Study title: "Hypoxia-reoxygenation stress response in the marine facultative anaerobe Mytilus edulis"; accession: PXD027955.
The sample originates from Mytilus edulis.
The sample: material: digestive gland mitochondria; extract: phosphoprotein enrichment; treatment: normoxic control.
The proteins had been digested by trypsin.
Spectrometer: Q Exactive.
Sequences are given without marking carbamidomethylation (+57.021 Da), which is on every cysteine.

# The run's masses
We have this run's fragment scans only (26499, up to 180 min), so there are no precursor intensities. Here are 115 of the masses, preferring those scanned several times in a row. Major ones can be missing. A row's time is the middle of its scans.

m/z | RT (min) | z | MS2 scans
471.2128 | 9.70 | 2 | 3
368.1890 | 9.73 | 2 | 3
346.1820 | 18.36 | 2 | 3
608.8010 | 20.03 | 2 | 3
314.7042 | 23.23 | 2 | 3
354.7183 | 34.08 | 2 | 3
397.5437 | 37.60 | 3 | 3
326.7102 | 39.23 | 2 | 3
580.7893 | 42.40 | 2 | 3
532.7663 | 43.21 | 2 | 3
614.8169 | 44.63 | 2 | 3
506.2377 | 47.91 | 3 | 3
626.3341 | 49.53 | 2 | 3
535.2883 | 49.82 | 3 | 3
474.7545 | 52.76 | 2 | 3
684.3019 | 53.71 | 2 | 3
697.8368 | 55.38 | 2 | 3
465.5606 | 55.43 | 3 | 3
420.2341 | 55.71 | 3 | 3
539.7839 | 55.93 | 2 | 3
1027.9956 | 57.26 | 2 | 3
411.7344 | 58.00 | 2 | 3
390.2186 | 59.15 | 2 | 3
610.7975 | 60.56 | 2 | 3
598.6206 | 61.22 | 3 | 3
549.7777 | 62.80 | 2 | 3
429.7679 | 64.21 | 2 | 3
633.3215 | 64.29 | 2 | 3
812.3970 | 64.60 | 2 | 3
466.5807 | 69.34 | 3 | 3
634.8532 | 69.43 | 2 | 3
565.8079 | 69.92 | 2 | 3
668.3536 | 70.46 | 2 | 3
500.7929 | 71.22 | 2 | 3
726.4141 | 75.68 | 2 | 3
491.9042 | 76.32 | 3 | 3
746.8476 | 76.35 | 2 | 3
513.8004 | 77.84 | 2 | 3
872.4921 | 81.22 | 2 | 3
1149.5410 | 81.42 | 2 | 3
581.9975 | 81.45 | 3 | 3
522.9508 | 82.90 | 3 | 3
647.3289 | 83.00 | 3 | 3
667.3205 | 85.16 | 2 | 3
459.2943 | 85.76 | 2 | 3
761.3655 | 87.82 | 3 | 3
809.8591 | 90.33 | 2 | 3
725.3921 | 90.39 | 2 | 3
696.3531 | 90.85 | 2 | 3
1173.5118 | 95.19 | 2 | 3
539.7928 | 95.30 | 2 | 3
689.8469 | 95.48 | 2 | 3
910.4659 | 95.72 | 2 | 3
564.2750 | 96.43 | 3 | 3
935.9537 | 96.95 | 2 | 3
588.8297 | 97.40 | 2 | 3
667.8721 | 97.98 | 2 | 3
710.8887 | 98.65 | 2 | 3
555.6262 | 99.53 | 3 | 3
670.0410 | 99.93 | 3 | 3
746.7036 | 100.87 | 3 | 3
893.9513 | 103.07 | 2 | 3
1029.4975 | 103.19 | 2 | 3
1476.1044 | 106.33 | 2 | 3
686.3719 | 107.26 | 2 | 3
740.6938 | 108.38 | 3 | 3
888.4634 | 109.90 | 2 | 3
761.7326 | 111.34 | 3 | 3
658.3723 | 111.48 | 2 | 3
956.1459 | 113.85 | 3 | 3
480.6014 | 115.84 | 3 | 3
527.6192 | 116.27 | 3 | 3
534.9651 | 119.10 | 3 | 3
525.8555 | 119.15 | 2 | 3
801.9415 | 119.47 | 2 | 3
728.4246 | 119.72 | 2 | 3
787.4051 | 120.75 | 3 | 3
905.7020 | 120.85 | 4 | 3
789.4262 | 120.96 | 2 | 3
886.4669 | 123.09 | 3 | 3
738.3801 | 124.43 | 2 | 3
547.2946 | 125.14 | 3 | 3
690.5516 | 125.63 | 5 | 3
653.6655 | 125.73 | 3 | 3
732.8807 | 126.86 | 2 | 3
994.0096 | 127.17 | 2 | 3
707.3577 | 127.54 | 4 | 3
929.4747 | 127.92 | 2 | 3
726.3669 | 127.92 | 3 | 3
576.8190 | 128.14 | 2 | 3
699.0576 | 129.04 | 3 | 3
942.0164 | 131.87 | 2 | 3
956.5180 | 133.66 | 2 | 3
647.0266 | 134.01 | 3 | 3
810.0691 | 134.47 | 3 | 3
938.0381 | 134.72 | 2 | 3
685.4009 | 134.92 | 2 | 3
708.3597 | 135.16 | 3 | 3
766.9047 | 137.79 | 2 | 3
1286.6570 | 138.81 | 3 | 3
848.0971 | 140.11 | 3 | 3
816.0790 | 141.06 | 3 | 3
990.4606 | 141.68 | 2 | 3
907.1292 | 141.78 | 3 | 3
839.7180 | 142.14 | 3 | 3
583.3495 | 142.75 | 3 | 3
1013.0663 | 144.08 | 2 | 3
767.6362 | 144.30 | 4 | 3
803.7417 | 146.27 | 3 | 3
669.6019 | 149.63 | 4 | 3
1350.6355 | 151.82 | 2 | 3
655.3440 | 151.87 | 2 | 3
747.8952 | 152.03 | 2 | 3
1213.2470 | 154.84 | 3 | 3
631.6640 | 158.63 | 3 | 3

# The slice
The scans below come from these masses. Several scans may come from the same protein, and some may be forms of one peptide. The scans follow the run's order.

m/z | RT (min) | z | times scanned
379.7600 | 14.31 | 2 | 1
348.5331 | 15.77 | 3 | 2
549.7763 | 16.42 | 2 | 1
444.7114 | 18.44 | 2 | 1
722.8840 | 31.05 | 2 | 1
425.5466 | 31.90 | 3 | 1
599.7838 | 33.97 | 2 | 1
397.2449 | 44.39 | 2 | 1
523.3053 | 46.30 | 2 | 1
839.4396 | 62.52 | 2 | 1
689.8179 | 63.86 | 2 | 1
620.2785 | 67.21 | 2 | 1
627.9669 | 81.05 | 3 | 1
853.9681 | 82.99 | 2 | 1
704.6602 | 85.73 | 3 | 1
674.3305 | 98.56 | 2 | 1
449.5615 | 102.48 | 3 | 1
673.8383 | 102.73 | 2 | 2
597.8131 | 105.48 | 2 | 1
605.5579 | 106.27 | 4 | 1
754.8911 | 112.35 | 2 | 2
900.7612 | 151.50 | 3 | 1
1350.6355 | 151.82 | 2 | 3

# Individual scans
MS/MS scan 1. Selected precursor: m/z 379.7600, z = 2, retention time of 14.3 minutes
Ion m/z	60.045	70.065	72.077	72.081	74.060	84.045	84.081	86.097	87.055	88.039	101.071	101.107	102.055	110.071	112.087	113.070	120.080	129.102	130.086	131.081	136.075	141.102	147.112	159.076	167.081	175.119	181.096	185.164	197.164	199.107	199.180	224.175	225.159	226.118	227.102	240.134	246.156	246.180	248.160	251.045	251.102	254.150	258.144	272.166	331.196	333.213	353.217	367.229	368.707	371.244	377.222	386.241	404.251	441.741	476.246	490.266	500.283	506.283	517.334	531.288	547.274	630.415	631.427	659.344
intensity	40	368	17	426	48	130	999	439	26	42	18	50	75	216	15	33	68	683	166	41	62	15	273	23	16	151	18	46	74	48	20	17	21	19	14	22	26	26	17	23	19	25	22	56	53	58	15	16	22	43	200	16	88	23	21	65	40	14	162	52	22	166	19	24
Call: KLIASVK
Estimated confidence: good
Ions assigned:
ion	m/z
imm(K-NH3)	84.081
y1-H2O	129.102
imm(L/I)	86.097
imm(V)	72.081
y1	147.112
y6	630.415
y1-NH3	130.086
y5	517.334
y4	404.251
y3	333.213
a1	101.107
parent-NH3++	371.244
imm(S)	60.045
y2	246.180
internal ASV-H2O	240.134
internal ASV	258.144
b2-NH3	225.159
b2-H2O	224.175
y4-H2O	386.241

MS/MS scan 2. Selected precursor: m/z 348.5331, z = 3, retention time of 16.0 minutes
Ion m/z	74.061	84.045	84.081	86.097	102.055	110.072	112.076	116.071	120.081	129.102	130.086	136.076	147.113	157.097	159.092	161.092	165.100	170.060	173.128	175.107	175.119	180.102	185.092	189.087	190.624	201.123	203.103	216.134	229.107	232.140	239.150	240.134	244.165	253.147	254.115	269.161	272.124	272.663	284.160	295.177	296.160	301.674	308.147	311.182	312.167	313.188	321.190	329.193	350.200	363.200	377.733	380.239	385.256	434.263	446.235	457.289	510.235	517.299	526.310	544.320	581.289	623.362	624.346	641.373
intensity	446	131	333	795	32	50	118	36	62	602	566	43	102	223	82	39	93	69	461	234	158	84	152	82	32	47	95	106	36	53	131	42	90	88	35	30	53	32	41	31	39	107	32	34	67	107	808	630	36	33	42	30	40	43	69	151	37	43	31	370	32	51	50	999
Call: TTSIPSKPGR
Estimated confidence: firm
Ions assigned:
ion	m/z
y6	641.373
y6++	321.190
imm(L/I)	86.097
y3	329.193
internal SI-CO	173.128
a1	74.061
y5	544.320
imm(K-NH3)	84.081
a2	175.107
y1	175.119
b2-H2O	185.092
y4	457.289
internal PSK	313.188
internal SK	216.134
b2	203.103
y3++	165.100
internal TS	189.087
y3-NH3	312.167
b3-H2O	272.124
y2	232.140
y6-H2O	623.362
y6-NH3	624.346
internal SI	201.123
y7++	377.733
internal TS-CO	161.092
y3-H2O	311.182
y5++	272.663
y5-H2O	526.310
internal PSK-H2O	295.177

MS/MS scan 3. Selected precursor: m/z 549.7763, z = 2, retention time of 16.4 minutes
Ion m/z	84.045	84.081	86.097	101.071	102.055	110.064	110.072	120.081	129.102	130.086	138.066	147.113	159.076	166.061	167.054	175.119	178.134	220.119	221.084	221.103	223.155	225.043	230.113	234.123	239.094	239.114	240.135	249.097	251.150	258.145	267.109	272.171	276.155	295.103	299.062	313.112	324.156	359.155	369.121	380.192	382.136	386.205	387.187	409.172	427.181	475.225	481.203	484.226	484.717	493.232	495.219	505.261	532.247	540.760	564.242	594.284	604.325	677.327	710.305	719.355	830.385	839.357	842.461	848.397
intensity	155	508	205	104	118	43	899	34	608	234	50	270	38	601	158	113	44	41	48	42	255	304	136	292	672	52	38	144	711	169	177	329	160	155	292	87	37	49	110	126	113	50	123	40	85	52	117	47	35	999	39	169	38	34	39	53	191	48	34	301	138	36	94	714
Call: IHEDVTQEK
Estimated confidence: firm
Ions assigned:
ion	m/z
y8++	493.232
imm(H)	110.072
y7	848.397
b2	251.150
y1-H2O	129.102
imm(K-NH3)	84.081
y6	719.355
y1	147.113
a2	223.155
y1-NH3	130.086
imm(L/I)	86.097
y5	604.325
internal HE	267.109
y2-H2O	258.145
y4	505.261
y2	276.155
imm(E-H2O)	84.045
internal HE-H2O	249.097
y7-H2O	830.385
internal TQ	230.113
b3	380.192
y3-NH3	387.187
imm(E)	102.055
internal HEDV	481.203
internal HED	382.136
imm(Q)	101.071
b5	594.284
internal HE-CO	239.114
y3-H2O	386.205
internal TQE	359.155
b6-H2O	677.327
y8-H2O++	484.226
b4	495.219
y8-NH3++	484.717

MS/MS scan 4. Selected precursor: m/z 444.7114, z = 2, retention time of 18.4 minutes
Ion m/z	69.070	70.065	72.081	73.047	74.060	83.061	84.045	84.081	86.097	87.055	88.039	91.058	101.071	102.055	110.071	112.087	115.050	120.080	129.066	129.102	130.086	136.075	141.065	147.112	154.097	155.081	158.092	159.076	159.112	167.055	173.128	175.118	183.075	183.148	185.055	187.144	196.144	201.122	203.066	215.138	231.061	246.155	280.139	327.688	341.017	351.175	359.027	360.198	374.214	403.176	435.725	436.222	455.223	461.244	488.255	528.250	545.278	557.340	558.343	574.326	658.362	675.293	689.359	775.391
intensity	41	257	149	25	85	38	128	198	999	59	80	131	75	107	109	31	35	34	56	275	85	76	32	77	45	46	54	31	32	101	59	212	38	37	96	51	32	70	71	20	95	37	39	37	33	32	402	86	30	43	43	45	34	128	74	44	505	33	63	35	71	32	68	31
Call: DDIGNQAR
Estimated confidence: firm
Ions assigned:
ion	m/z
imm(L/I)	86.097
y5	545.278
y1	175.118
imm(Q-NH3)	84.045
b2	231.061
a1	88.039
imm(Q)	101.071
y4	488.255
a2	203.066
y6	658.362
imm(N)	87.055
y1-NH3	158.092
y5-NH3	528.250
y2	246.155
imm(R-NH3)	112.087
y3	374.214

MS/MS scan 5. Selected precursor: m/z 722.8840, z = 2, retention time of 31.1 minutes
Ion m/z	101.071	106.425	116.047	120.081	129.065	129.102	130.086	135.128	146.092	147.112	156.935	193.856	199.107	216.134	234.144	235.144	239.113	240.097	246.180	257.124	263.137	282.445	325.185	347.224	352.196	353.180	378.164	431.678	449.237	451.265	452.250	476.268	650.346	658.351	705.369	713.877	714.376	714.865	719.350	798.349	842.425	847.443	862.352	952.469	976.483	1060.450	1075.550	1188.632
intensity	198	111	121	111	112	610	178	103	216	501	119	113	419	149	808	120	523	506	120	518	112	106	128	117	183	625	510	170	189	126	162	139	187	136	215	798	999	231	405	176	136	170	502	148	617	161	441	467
Call: QQLVEKDQELSK
Estimated confidence: firm
Ions assigned:
ion	m/z
parent-NH3++	714.376
y2	234.144
parent-H2O++	713.877
b3-NH3	353.180
y8	976.483
y1-H2O	129.102
b2-H2O	239.113
b2	257.124
b2-NH3	240.097
y1	147.112
y10	1188.632
y9	1075.550
y6	719.350
a1	101.071
y11-NH3++	650.346
b3-H2O	352.196
y1-NH3	130.086
y7	847.443
b4-NH3	452.250
y2-H2O	216.134
b8-NH3	952.469
y4	476.268
b4-H2O	451.265
y3	347.224

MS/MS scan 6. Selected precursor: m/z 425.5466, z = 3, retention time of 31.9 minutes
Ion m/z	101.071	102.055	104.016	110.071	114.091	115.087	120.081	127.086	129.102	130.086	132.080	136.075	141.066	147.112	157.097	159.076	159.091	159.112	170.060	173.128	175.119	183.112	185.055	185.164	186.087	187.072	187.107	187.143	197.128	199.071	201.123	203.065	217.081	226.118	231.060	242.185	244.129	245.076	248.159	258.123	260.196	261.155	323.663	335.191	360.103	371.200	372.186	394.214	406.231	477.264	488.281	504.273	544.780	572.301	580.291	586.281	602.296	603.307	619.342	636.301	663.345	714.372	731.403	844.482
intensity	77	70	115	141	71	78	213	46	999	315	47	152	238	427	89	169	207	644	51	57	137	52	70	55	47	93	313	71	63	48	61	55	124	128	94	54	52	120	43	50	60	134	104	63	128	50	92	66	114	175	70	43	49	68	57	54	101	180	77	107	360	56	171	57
Call: ADDELKDVQNK
Estimated confidence: firm
Ions assigned:
ion	m/z
y1-H2O	129.102
y1	147.112
y1-NH3	130.086
y5	603.307
y6	731.403
a2	159.076
y2	261.155
internal DDE	360.103
y10++	602.296
b2	187.072
y3-NH3	372.186
imm(Q)	101.071
imm(E)	102.055
y4	488.281
y7	844.482
y6-NH3	714.372
y5-NH3	586.281
y2-NH3	244.129
y3-H2O	371.200
y9++	544.780

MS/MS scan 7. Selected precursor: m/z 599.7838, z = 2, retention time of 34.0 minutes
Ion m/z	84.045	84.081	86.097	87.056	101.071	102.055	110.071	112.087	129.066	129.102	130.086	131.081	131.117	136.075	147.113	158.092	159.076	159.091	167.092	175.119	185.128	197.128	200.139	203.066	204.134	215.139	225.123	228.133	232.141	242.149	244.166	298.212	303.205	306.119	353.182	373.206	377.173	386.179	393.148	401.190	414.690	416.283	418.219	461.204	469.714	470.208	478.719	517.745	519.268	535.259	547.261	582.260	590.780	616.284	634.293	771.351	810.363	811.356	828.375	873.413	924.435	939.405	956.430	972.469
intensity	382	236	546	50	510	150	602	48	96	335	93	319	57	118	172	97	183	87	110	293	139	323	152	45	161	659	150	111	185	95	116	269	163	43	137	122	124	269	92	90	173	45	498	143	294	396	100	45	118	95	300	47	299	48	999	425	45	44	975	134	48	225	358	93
Call: ELQGHSEWGR
Estimated confidence: firm
Ions assigned:
ion	m/z
y5	634.293
y7	828.375
a2	215.139
imm(H)	110.071
imm(L/I)	86.097
imm(Q)	101.071
y3	418.219
y6	771.351
y8-NH3++	470.208
imm(E-H2O)	84.045
y8	956.430
y4	547.261
parent-H2O++	590.780
y8-H2O++	469.714
y1	175.119
y6++	386.179
y8-NH3	939.405
y2	232.141
y7++	414.690
a1	102.055
b2-H2O	225.123
b3-H2O	353.182
y6-H2O++	377.173
y8++	478.719
y1-NH3	158.092
internal LQ	242.149
y9++	535.259
y3-NH3	401.190
imm(W)	159.091
imm(R-NH3)	112.087
y5-H2O	616.284
y7-H2O	810.363

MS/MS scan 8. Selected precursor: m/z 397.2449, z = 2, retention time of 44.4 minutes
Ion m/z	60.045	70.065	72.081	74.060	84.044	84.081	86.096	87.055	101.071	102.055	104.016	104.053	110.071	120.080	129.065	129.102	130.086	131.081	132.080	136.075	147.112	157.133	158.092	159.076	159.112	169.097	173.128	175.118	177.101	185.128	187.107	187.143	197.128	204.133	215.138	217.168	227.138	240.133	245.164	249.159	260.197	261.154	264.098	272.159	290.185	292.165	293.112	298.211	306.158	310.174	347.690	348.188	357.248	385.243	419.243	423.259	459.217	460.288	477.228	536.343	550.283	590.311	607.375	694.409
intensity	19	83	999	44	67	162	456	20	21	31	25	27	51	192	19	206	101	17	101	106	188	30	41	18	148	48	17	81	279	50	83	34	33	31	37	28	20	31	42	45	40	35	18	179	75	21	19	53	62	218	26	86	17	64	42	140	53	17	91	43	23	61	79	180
Call: VSAILYK
Estimated confidence: firm
Ions assigned:
ion	m/z
imm(V)	72.081
imm(L/I)	86.096
y2	310.174
y1-H2O	129.102
y1	147.112
y6	694.409
internal SAI	272.159
imm(K-NH3)	84.081
a2	159.112
y3	423.259
imm(Y)	136.075
y1-NH3	130.086
b2	187.107
y5	607.375
internal SAIL	385.243
internal AIL	298.211
internal AI	185.128
b2-H2O	169.097
y4	536.343
b3-H2O	240.133
internal AI-CO	157.133
y2-H2O	292.165
imm(S)	60.045
internal SA	159.076
internal SA-CO	131.081

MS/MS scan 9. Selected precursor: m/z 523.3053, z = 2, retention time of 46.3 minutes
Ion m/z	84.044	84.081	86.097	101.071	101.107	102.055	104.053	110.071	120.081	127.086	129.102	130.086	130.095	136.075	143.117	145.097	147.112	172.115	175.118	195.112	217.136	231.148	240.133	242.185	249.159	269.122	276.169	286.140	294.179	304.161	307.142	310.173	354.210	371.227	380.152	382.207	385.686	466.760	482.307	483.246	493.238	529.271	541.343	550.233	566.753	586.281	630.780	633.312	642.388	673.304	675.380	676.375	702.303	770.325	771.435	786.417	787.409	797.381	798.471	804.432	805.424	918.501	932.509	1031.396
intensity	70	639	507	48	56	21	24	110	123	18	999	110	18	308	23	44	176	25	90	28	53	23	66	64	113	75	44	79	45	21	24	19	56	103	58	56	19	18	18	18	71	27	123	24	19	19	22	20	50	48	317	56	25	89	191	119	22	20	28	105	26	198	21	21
Call: IKEPGNIFK
Estimated confidence: firm
Ions assigned:
ion	m/z
y1-H2O	129.102
imm(K-NH3)	84.081
imm(L/I)	86.097
y6	675.380
y1	147.112
imm(F)	120.081
y7-H2O	786.417
y1-NH3	130.086
y7	804.432
b3	371.227
internal PGN	269.122
imm(E-H2O)	84.044
b2	242.185
internal PGNI	382.207
imm(K)	101.107
y2	294.179
y2-H2O	276.169
internal PGNIF	529.271
imm(E)	102.055
y8	932.509
y8++	466.760

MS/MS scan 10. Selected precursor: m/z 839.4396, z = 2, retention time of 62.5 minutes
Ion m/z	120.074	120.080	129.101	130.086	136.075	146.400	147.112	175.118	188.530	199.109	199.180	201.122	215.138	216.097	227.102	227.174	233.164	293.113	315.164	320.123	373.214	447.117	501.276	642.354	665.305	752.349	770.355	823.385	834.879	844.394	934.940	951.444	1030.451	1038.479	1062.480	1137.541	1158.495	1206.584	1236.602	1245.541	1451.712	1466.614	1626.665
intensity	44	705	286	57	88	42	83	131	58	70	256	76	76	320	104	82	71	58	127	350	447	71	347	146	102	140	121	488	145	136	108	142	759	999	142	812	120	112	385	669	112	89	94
Call: LLSQVVSQASSTQSSR
Estimated confidence: firm
Ions assigned:
ion	m/z
y10	1038.479
y11	1137.541
y8	823.385
y12	1236.602
a2	199.180
y9	951.444
y7	752.349
y1	175.118
internal SQV	315.164
y14	1451.712
b2	227.174

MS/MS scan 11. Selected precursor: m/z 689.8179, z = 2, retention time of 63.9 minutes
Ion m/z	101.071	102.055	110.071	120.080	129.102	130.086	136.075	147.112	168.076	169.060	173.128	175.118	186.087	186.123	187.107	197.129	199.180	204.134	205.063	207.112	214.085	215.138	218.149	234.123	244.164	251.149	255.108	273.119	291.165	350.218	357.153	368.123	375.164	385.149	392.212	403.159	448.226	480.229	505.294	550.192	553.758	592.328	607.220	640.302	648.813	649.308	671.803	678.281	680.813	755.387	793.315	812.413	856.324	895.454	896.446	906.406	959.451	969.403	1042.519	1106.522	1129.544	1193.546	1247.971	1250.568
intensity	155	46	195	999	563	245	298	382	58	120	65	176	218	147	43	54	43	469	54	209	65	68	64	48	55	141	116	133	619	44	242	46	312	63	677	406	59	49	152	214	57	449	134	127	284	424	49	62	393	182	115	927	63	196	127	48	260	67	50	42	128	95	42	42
Call: QGSFM[Oxidation]GYSITSGK
Estimated confidence: firm
Ions assigned:
ion	m/z
imm(F)	120.080
y8	812.413
y4	392.212
y3	291.165
y1-H2O	129.102
y2	204.134
y6	592.328
b4-NH3	403.159
parent-H2O++	680.813
y1	147.112
imm(Y)	136.075
y9	959.451
y1-NH3	130.086
b2	186.087
b5-NH3	550.192
y9-CH4SO	895.454
y7	755.387
a1	101.071
y5	505.294
y2-H2O	186.123
b6-NH3	607.220
b3	273.119
y11-CH4SO	1129.544
b2-NH3	169.060
b3-H2O	255.108
y11	1193.546
internal IT	215.138
b9-H2O	969.403
b8-H2O	856.324
y9-CH4SO++	448.226
b2-H2O	168.076
y10++	553.758
internal IT-H2O	197.129
internal M[Oxidation]G	205.063
y10-CH4SO	1042.519
y9++	480.229
internal M[Oxidation]GY	368.123
y2-NH3	187.107
y12	1250.568
y10	1106.522

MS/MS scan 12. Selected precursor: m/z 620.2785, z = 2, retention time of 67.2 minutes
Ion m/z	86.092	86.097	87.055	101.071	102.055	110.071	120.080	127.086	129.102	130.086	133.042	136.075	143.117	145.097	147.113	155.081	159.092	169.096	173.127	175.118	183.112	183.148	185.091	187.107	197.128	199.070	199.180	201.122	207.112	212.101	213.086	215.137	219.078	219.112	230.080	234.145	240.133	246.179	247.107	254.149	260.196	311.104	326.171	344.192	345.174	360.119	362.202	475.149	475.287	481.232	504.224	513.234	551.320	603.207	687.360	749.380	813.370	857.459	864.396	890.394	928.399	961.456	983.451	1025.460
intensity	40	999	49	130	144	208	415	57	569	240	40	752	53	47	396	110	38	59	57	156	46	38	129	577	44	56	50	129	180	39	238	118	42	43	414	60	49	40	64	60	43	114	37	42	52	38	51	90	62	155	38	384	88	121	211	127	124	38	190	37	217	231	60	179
Call: DVPDM[Oxidation]DQYLK
Estimated confidence: fair
Ions assigned:
ion	m/z
imm(L/I)	86.097
imm(Y)	136.075
a2	187.107
y1-H2O	129.102
y1	147.113
y8++	513.234
y1-NH3	130.086
internal PD	213.086
y8-CH4SO	961.456
y7	928.399
y8	1025.460
y8-CH4SO++	481.232
imm(Q)	101.071
internal PD-CO	185.091
y6-CH4SO	749.380
y6	813.370
internal PDM[Oxidation]DQ	603.207
internal PDM[Oxidation]D	475.149
y4	551.320
internal VP	197.128
y2	260.196
y8-H2O++	504.224
internal PDM[Oxidation]	360.119

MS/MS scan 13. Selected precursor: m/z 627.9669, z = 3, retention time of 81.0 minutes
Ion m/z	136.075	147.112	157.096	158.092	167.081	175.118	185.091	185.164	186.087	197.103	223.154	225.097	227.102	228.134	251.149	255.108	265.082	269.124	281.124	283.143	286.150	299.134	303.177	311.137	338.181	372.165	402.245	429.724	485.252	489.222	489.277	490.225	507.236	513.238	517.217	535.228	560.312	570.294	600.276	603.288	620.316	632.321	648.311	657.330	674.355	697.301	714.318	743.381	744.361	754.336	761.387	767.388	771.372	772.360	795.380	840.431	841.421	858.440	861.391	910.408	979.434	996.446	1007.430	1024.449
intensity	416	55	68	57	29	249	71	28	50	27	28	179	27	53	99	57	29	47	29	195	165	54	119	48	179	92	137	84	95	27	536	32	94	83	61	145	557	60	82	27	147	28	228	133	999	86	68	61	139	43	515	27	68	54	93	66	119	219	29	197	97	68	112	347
Call: YFSHLFDNPSNASVQR
Estimated confidence: firm
Ions assigned:
ion	m/z
y6	674.355
y5	560.312
y4	489.277
y7	761.387
imm(Y)	136.075
b8	1024.449
y1	175.118
b5	648.311
y8	858.440
b7	910.408
a2	283.143
internal SH	225.097
internal SHL	338.181
y2-NH3	286.150
a5	620.316
b4	535.228
y7-NH3	744.361
y3	402.245
y6-NH3	657.330
y2	303.177
y8-NH3	841.421
b8-NH3	1007.430
internal HL	251.149
internal FSHL	485.252
a4	507.236
b6	795.380
internal FSH	372.165
y8++	429.724
internal PS	185.091
internal PS-CO	157.096
y8-H2O	840.431
y7-H2O	743.381
b4-H2O	517.217
y1-NH3	158.092
internal NPS	299.134
internal VQ	228.134
internal NA	186.087
b2	311.137
internal LFDN	490.225
internal PS-H2O	167.081
internal NPS-H2O	281.124
internal HL-CO	223.154
internal SH-CO	197.103
a6	767.388

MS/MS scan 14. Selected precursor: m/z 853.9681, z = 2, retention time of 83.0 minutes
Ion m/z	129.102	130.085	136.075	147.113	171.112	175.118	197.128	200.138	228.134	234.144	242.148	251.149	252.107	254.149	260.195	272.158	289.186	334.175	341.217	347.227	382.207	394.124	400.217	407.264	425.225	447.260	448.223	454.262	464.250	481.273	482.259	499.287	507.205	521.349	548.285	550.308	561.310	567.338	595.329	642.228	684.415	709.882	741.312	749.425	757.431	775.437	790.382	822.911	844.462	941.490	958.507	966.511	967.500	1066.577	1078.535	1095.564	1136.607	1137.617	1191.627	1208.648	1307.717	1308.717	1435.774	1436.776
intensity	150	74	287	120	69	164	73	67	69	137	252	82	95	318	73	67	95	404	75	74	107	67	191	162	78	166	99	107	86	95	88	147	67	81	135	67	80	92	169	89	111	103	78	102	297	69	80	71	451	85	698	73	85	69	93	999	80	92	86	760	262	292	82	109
Call: GTIQVLHNSPVISWR
Estimated confidence: firm
Ions assigned:
ion	m/z
y9	1095.564
y10	1208.648
y8	958.507
y7	844.462
b3-H2O	254.149
y6	757.431
y11 13C	1308.717
y11	1307.717
internal IQ	242.148
b4	400.217
y1	175.118
b5	499.287
y9++	548.285
y12 13C	1436.776
b4-H2O	382.207
y12-NH3++	709.882
b7	749.425
y3	448.223
internal HN	252.107
b5-H2O	481.273
y9-NH3	1078.535
b5-NH3	482.259
y10-NH3	1191.627
internal LH	251.149
y12	1435.774
y4	561.310
internal IQV	341.217
internal PV	197.128
internal QV	228.134
internal QV-CO	200.138
b3	272.158
Apparently also in the isolation window: DNGM[Oxidation]HAVIIYDDLSK, 2+, precursor 853.90. Ions: y1 147.113, y2 234.144, y3 347.227, b6 642.228, y8 966.511, y10 1136.607

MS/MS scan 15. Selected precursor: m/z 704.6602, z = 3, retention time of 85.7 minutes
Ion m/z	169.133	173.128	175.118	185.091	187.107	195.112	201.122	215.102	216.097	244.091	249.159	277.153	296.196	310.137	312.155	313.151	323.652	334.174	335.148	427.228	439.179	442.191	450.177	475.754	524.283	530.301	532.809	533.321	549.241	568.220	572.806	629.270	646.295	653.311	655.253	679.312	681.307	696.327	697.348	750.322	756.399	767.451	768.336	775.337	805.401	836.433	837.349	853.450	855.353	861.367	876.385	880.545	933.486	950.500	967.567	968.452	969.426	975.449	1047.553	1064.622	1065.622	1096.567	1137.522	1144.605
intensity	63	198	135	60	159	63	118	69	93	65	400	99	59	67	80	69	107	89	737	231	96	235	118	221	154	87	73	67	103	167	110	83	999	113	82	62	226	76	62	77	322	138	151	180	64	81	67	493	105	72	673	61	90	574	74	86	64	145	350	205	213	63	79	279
Call: YIGFSQPTNEVTEPVDCR
Estimated confidence: firm
Ions assigned:
ion	m/z
y5	646.295
y2	335.148
y7	876.385
a2	249.159
internal PTNE	442.191
y6	775.337
y8	975.449
y1	175.118
y3	450.177
y5++	323.652
y4	549.241
b2	277.153
b3	334.174
y5-NH3	629.270
internal PVD	312.155
b10	1137.522
b6	696.327
internal SQP	313.151
b6-NH3	679.312

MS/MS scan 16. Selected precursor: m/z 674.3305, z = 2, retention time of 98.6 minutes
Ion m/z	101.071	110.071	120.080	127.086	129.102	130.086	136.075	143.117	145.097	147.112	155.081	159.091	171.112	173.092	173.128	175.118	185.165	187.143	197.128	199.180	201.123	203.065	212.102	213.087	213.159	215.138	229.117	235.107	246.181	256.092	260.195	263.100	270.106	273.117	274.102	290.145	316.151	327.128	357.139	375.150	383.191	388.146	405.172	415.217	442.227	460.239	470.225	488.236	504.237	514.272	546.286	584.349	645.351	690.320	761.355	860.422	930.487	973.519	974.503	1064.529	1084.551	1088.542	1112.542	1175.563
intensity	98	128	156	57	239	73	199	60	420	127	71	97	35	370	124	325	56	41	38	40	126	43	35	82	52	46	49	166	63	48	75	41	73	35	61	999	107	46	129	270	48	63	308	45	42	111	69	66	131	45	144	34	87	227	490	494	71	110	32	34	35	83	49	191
Call: TASDIVAWVN[Deamidated]DR
Estimated confidence: firm
Ions assigned:
ion	m/z
y2	290.145
y7	860.422
y6	761.355
a2	145.097
b2	173.092
y1	175.118
y3	405.172
b4	375.150
y5	690.320
y10	1175.563
y4	504.237
b4-H2O	357.139
internal DI-CO	201.123
a5	460.239
internal SDI	316.151
imm(W)	159.091
y9	1088.542
b2-H2O	155.081
b5-H2O	470.225
b5	488.236
y3-NH3	388.146
internal ASD	274.102
internal VA-CO	143.117
internal IV-CO	185.165
internal IV	213.159
internal DI	229.117
internal ASD-H2O	256.092
internal SDIV	415.217
internal SD	203.065
y2-NH3	273.117
internal VA	171.112

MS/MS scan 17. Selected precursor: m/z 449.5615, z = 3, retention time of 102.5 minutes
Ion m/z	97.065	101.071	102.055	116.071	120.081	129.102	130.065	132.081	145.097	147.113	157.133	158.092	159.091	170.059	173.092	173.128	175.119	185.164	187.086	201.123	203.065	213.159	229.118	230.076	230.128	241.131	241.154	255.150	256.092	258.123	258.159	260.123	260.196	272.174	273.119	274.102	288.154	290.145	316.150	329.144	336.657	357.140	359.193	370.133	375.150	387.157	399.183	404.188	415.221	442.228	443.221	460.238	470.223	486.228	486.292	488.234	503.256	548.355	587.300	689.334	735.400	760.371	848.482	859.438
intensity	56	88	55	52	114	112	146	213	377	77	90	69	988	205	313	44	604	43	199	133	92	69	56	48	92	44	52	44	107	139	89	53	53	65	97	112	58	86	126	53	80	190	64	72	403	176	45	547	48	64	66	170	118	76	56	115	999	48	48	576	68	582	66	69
Against scan 16, this peptide measures about 0.98 Da lighter. Shared peaks include scan 16's b2, b4, b5, y1 and y2. Moved by the same mass: scan 16's y3 to 404.188, y4 to 503.256, y5 to 689.334, y6 to 760.371, y7 to 859.438.
Call: TASDIVAWVNDR
Estimated confidence: firm
Ions assigned:
ion	m/z
y4	503.256
imm(W)	159.091
y1	175.119
y6	760.371
y5	689.334
y3	404.188
b4	375.150
a2	145.097
b2	173.092
b4-H2O	357.140
y3-NH3	387.157
a5	460.238
internal AW	258.123
internal DI-CO	201.123
internal SDI	316.150
b5-H2O	470.223
b5	488.234
internal ASD	274.102
internal ASD-H2O	256.092
y2-NH3	273.119
internal SD	203.065
internal AW-CO	230.128
y2	290.145
y5-NH3++	336.657
y4-NH3	486.228
y1-NH3	158.092
y7	859.438
internal IV	213.159
internal DI	229.118
b3	260.123
internal VND	329.144
internal SDIV	415.221
internal ND	230.076
b6	587.300
internal IV-CO	185.164

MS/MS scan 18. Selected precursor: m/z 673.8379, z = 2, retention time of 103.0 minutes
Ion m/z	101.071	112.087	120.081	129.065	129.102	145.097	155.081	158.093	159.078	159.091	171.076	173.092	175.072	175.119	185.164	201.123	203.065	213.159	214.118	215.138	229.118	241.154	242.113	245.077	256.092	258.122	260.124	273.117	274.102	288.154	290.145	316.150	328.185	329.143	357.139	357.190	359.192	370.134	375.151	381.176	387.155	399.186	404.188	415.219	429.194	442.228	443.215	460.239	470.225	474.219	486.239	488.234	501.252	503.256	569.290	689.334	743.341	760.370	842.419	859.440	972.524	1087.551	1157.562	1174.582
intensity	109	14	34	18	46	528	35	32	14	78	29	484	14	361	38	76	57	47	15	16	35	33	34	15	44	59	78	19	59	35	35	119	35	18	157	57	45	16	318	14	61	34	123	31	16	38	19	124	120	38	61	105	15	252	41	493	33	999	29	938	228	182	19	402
Same neutral mass as scan 17, in a different charge state. Shared peaks include that scan's b5, y1, y2, y3, y4, y5, y6 and y7.
Call: TASDIVAWVNDR
Estimated confidence: firm
Ions assigned:
ion	m/z
y6	760.370
y7	859.440
a2	145.097
y5	689.334
b2	173.092
y10	1174.582
y1	175.119
b4	375.151
y4	503.256
y8	972.524
y9	1087.551
b4-H2O	357.139
a5	460.239
y3	404.188
b5-H2O	470.225
internal SDI	316.150
b5	488.234
imm(W)	159.091
b3	260.124
internal DI-CO	201.123
internal ASD	274.102
internal AW	258.122
internal SD	203.065
internal VAW	357.190
internal IV	213.159
internal ASD-H2O	256.092
b6-H2O	569.290
internal IV-CO	185.164
internal DI	229.118
b2-H2O	155.081
y2	290.145
internal DIV	328.185
b3-H2O	242.113
y6-NH3	743.341
y1-NH3	158.093
internal SDIV	415.219
y7-NH3	842.419
y10-NH3	1157.562
y2-NH3	273.117
internal VND	329.143
internal VN	214.118
imm(R-NH3)	112.087
internal AS	159.078
internal SD-CO	175.072

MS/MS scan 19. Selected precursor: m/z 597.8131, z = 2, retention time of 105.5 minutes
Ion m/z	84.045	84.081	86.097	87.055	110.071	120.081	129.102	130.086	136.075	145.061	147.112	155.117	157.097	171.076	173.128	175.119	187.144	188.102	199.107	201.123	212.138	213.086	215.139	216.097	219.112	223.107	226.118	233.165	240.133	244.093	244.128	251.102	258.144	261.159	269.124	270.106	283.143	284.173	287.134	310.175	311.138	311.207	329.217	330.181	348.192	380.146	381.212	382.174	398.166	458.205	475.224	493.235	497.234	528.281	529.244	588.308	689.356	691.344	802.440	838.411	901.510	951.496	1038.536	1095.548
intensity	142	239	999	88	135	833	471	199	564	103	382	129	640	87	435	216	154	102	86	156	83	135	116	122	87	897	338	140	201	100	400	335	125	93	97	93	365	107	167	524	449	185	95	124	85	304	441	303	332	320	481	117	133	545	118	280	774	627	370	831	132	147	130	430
Call: VGSLFYFAYK
Estimated confidence: firm
Ions assigned:
ion	m/z
imm(L/I)	86.097
imm(F)	120.081
y6	838.411
b2	157.097
y5	691.344
imm(Y)	136.075
y4	528.281
y2	310.175
a2	129.102
internal FY	311.138
y3	381.212
internal SL-CO	173.128
y9	1095.548
b3	244.128
y1	147.112
internal FY-CO	283.143
b3-H2O	226.118
internal FYF	458.205
internal YFA	382.174
imm(K-NH3)	84.081
internal GSL-H2O	240.133
y1-NH3	130.086
internal SL	201.123
y7	951.496
internal LF-CO	233.165
y8	1038.536
internal GSL	258.144
internal SLF-H2O	330.181
internal FYFA	529.244
internal GS	145.061
internal LF	261.159
internal FA	219.112
internal SLF	348.192

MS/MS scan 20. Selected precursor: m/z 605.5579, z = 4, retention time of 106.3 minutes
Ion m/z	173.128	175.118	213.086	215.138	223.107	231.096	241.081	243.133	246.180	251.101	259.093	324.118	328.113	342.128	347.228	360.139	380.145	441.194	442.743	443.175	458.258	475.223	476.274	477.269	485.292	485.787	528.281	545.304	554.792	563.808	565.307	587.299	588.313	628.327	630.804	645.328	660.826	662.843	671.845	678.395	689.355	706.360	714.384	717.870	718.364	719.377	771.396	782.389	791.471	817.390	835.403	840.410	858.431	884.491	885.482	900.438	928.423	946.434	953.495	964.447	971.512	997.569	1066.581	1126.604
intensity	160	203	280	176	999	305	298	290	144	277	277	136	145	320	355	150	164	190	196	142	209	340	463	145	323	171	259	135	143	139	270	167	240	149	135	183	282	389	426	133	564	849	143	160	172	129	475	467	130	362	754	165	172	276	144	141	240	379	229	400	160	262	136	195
Call: LREEKDLLEESLEETEETVK
Estimated confidence: firm
Ions assigned:
ion	m/z
y6	706.360
y7	835.403
b6	771.396
y4	476.274
b11++	671.845
y8	964.447
b11-H2O++	662.843
y8-H2O	946.434
y7-H2O	817.390
y3	347.228
internal EET-H2O	342.128
internal ET	231.096
internal EE-H2O	241.081
internal LE	243.133
internal ET-H2O	213.086
internal EE	259.093
b7	884.491
b8	997.569
b4	528.281
y4-H2O	458.258
b7++	442.743
b9	1126.604
internal LE-CO	215.138
y5-H2O	587.299
internal EET	360.139
b10++	628.327
y2	246.180
b9++	563.808
b12-H2O++	719.377

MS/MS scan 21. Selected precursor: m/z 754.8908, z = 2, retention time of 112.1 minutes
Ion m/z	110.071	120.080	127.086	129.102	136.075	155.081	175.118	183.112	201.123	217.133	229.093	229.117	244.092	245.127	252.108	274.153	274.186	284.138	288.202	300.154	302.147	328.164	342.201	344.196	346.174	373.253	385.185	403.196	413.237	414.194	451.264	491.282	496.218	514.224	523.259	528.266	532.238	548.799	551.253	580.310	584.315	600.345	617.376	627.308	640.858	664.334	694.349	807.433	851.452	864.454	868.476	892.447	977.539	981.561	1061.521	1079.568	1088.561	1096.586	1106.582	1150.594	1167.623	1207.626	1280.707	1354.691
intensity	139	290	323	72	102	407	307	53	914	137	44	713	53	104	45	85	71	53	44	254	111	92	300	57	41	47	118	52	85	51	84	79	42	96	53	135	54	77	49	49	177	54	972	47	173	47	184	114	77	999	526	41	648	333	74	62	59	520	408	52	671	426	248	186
Call: GPFTEIGINEYLR
Estimated confidence: firm
Ions assigned:
ion	m/z
y7	864.454
y8	977.539
y10	1207.626
y9	1106.582
b2	155.081
a2	127.086
y1	175.118
imm(F)	120.080
internal EIG	300.154
y11	1354.691
y5	694.349
internal PF-CO	217.133
b4-H2O	385.185
y6	807.433
b3	302.147
internal PF	245.127
imm(Y)	136.075
b5-H2O	514.224
internal PFT-H2O	328.164
a3	274.153
y3	451.264
y9-H2O	1088.561
b5	532.238
internal NE	244.092
b3-H2O	284.138
b4	403.196
internal GINE	414.194
y4	580.310
b6-H2O	627.308
y2	288.202
internal PFT	346.174
Apparently also in the isolation window: DILADINHPFVVR, 2+, precursor 754.92. Ions: b2 229.117, y2 274.186, b3 342.201, y3 373.253, b4 413.237, b5 528.266, y5 617.376, y7 868.476, b8 892.447, y8 981.561, y9 1096.586, y10 1167.623, y11 1280.707

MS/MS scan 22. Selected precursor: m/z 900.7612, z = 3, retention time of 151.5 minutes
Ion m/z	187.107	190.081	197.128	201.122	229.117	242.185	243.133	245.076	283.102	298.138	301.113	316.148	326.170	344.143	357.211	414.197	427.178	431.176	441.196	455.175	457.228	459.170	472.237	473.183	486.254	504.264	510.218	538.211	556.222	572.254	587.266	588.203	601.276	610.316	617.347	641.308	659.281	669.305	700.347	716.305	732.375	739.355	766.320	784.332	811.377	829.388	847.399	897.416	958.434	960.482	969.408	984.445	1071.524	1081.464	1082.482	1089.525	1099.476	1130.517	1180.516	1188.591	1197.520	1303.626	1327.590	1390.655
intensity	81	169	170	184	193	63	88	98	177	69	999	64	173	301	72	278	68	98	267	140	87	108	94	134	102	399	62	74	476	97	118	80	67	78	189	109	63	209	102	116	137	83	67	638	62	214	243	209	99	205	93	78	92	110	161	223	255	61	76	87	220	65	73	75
Call: DGQLPVEDDIDLSDVELDDLKDEL
Estimated confidence: firm
Ions assigned:
ion	m/z
b3	301.113
internal PVEDD	556.222
y4	504.264
internal VED	344.143
b4	414.197
internal PVED	441.196
y7	847.399
y9	1089.525
b11	1197.520
y7-H2O	829.388
internal PVEDDI	669.305
y8	960.482
internal VE	229.117
y5	617.347
internal LS	201.122
b3-H2O	283.102
internal PVE	326.170
internal PV	197.128
y6	732.375
internal EDDI	473.183
internal VEDD	459.170
y4-H2O	486.254
internal ED	245.076
internal DLSD	431.176
y8-NH3++	472.237
b9	969.408
y9-H2O	1071.524
y2-H2O	243.133
y10	1188.591
internal DIDL	457.228
b7	739.355
b6	610.316
y12	1390.655
internal DLK	357.211
internal DLS-H2O	298.138
y11	1303.626
internal DLS	316.148
internal LK	242.185

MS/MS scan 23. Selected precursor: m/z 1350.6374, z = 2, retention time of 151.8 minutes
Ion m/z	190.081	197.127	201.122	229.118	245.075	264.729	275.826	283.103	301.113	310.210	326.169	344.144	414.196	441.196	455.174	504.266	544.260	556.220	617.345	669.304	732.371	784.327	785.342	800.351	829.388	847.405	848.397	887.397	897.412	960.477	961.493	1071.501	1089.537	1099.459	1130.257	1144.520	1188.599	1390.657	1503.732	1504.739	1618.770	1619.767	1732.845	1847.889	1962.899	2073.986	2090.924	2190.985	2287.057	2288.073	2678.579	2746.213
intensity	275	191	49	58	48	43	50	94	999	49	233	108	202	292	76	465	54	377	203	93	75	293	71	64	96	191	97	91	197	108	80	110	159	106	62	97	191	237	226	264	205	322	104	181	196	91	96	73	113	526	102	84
The same neutral mass as scan 22, at another charge and at about the same time. The peaks in common include that scan's y4, y5, y6, y7, y8, y9, y10 and y12.
Call: DGQLPVEDDIDLSDVELDDLKDEL
Estimated confidence: firm
Ions assigned:
ion	m/z
b3	301.113
y4	504.266
internal PVEDD	556.220
y14 13C	1619.767
internal PVED	441.196
y13 13C	1504.739
y12	1390.657
internal PVE	326.169
y13	1503.732
y14	1618.770
y5	617.345
b4	414.196
internal PV	197.127
y10	1188.599
y7	847.405
y9	1089.537
y20	2287.057
y9-H2O	1071.501
y8	960.477
internal VED	344.144
y7-H2O	829.388
y18	2090.924
b3-H2O	283.103
internal PVEDDI	669.304
y6	732.371
internal VE	229.118
internal LPV	310.210
internal LS	201.122
internal ED	245.075

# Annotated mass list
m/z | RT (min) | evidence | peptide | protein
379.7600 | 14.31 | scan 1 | KLIASVK | Integrin alpha second immunoglobulin-like domain-containing protein (A0A8S3UYC4)
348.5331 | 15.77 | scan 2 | TTSIPSKPGR | Integrin alpha second immunoglobulin-like domain-containing protein (A0A8S3UYC4)
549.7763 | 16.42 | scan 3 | IHEDVTQEK | Uncharacterized protein (A0A8S3V066)
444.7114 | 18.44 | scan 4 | DDIGNQAR | BAX (A0A8S3Q714)
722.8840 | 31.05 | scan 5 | QQLVEKDQELSK | Uncharacterized protein (A0A8S3V066)
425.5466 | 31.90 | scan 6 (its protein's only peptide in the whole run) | ADDELKDVQNK | STIM2 (A0A8S3U2D4) (rests on one peptide)
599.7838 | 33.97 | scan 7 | ELQGHSEWGR | Integrin alpha second immunoglobulin-like domain-containing protein (A0A8S3UYC4)
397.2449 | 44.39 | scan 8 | VSAILYK | Integrin alpha second immunoglobulin-like domain-containing protein (A0A8S3UYC4)
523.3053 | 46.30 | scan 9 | IKEPGNIFK | Integrin alpha second immunoglobulin-like domain-containing protein (A0A8S3UYC4)
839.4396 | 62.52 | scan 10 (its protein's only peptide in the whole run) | LLSQVVSQASSTQSSR | Nuclear pore protein (A0A8S3PUI0) (rests on one peptide)
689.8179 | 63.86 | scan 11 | QGSFM[Oxidation]GYSITSGK | Integrin alpha second immunoglobulin-like domain-containing protein (A0A8S3UYC4)
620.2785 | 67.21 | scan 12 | DVPDM[Oxidation]DQYLK (uncertain) | Uncharacterized protein (A0A8S3RA81), if the peptide is right
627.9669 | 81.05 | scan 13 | YFSHLFDNPSNASVQR | Uncharacterized protein (A0A8S3RA81)
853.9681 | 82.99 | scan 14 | GTIQVLHNSPVISWR | Integrin alpha second immunoglobulin-like domain-containing protein (A0A8S3UYC4)
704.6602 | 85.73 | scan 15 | YIGFSQPTNEVTEPVDCR | Integrin alpha second immunoglobulin-like domain-containing protein (A0A8S3UYC4)
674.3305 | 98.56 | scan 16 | TASDIVAWVN[Deamidated]DR | protein disulfide-isomerase (A0A8S3PWP0)
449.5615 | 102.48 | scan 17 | TASDIVAWVNDR | protein disulfide-isomerase (A0A8S3PWP0)
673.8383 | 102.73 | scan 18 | TASDIVAWVNDR | protein disulfide-isomerase (A0A8S3PWP0)
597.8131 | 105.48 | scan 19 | VGSLFYFAYK | BAX (A0A8S3Q714)
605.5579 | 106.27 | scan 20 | LREEKDLLEESLEETEETVK | Uncharacterized protein (A0A8S3V066)
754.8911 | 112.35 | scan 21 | GPFTEIGINEYLR | protein disulfide-isomerase (A0A8S3PWP0)
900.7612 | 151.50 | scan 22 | DGQLPVEDDIDLSDVELDDLKDEL | protein disulfide-isomerase (A0A8S3PWP0)
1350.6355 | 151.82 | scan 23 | DGQLPVEDDIDLSDVELDDLKDEL | protein disulfide-isomerase (A0A8S3PWP0)

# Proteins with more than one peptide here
- Scans 1, 2, 7, 8, 9, 11, 14 and 15: 8 peptides of Integrin alpha second immunoglobulin-like domain-containing protein (MEDL_62711, A0A8S3UYC4). These scans cover residues 29-37, 811-823, 934-943, 1102-1111, 1255-1272, 1345-1351, 1416-1430 and 1540-1546 of its 2659 residues.
- Scans 3, 5 and 20: 3 peptides of Uncharacterized protein (MEDL_59639, A0A8S3V066). These scans cover residues 14-45 and 228-236 of its 276 residues.
- Scans 4 and 19: 2 peptides of BAX (MEDL_7787, A0A8S3Q714). These scans cover residues 27-34 and 128-137 of its 209 residues.
- Scans 16, 17, 18, 21, 22 and 23: 3 peptides of protein disulfide-isomerase (MEDL_3783, A0A8S3PWP0). These scans cover residues 114-125, 231-243 and 271-294 of its 294 residues.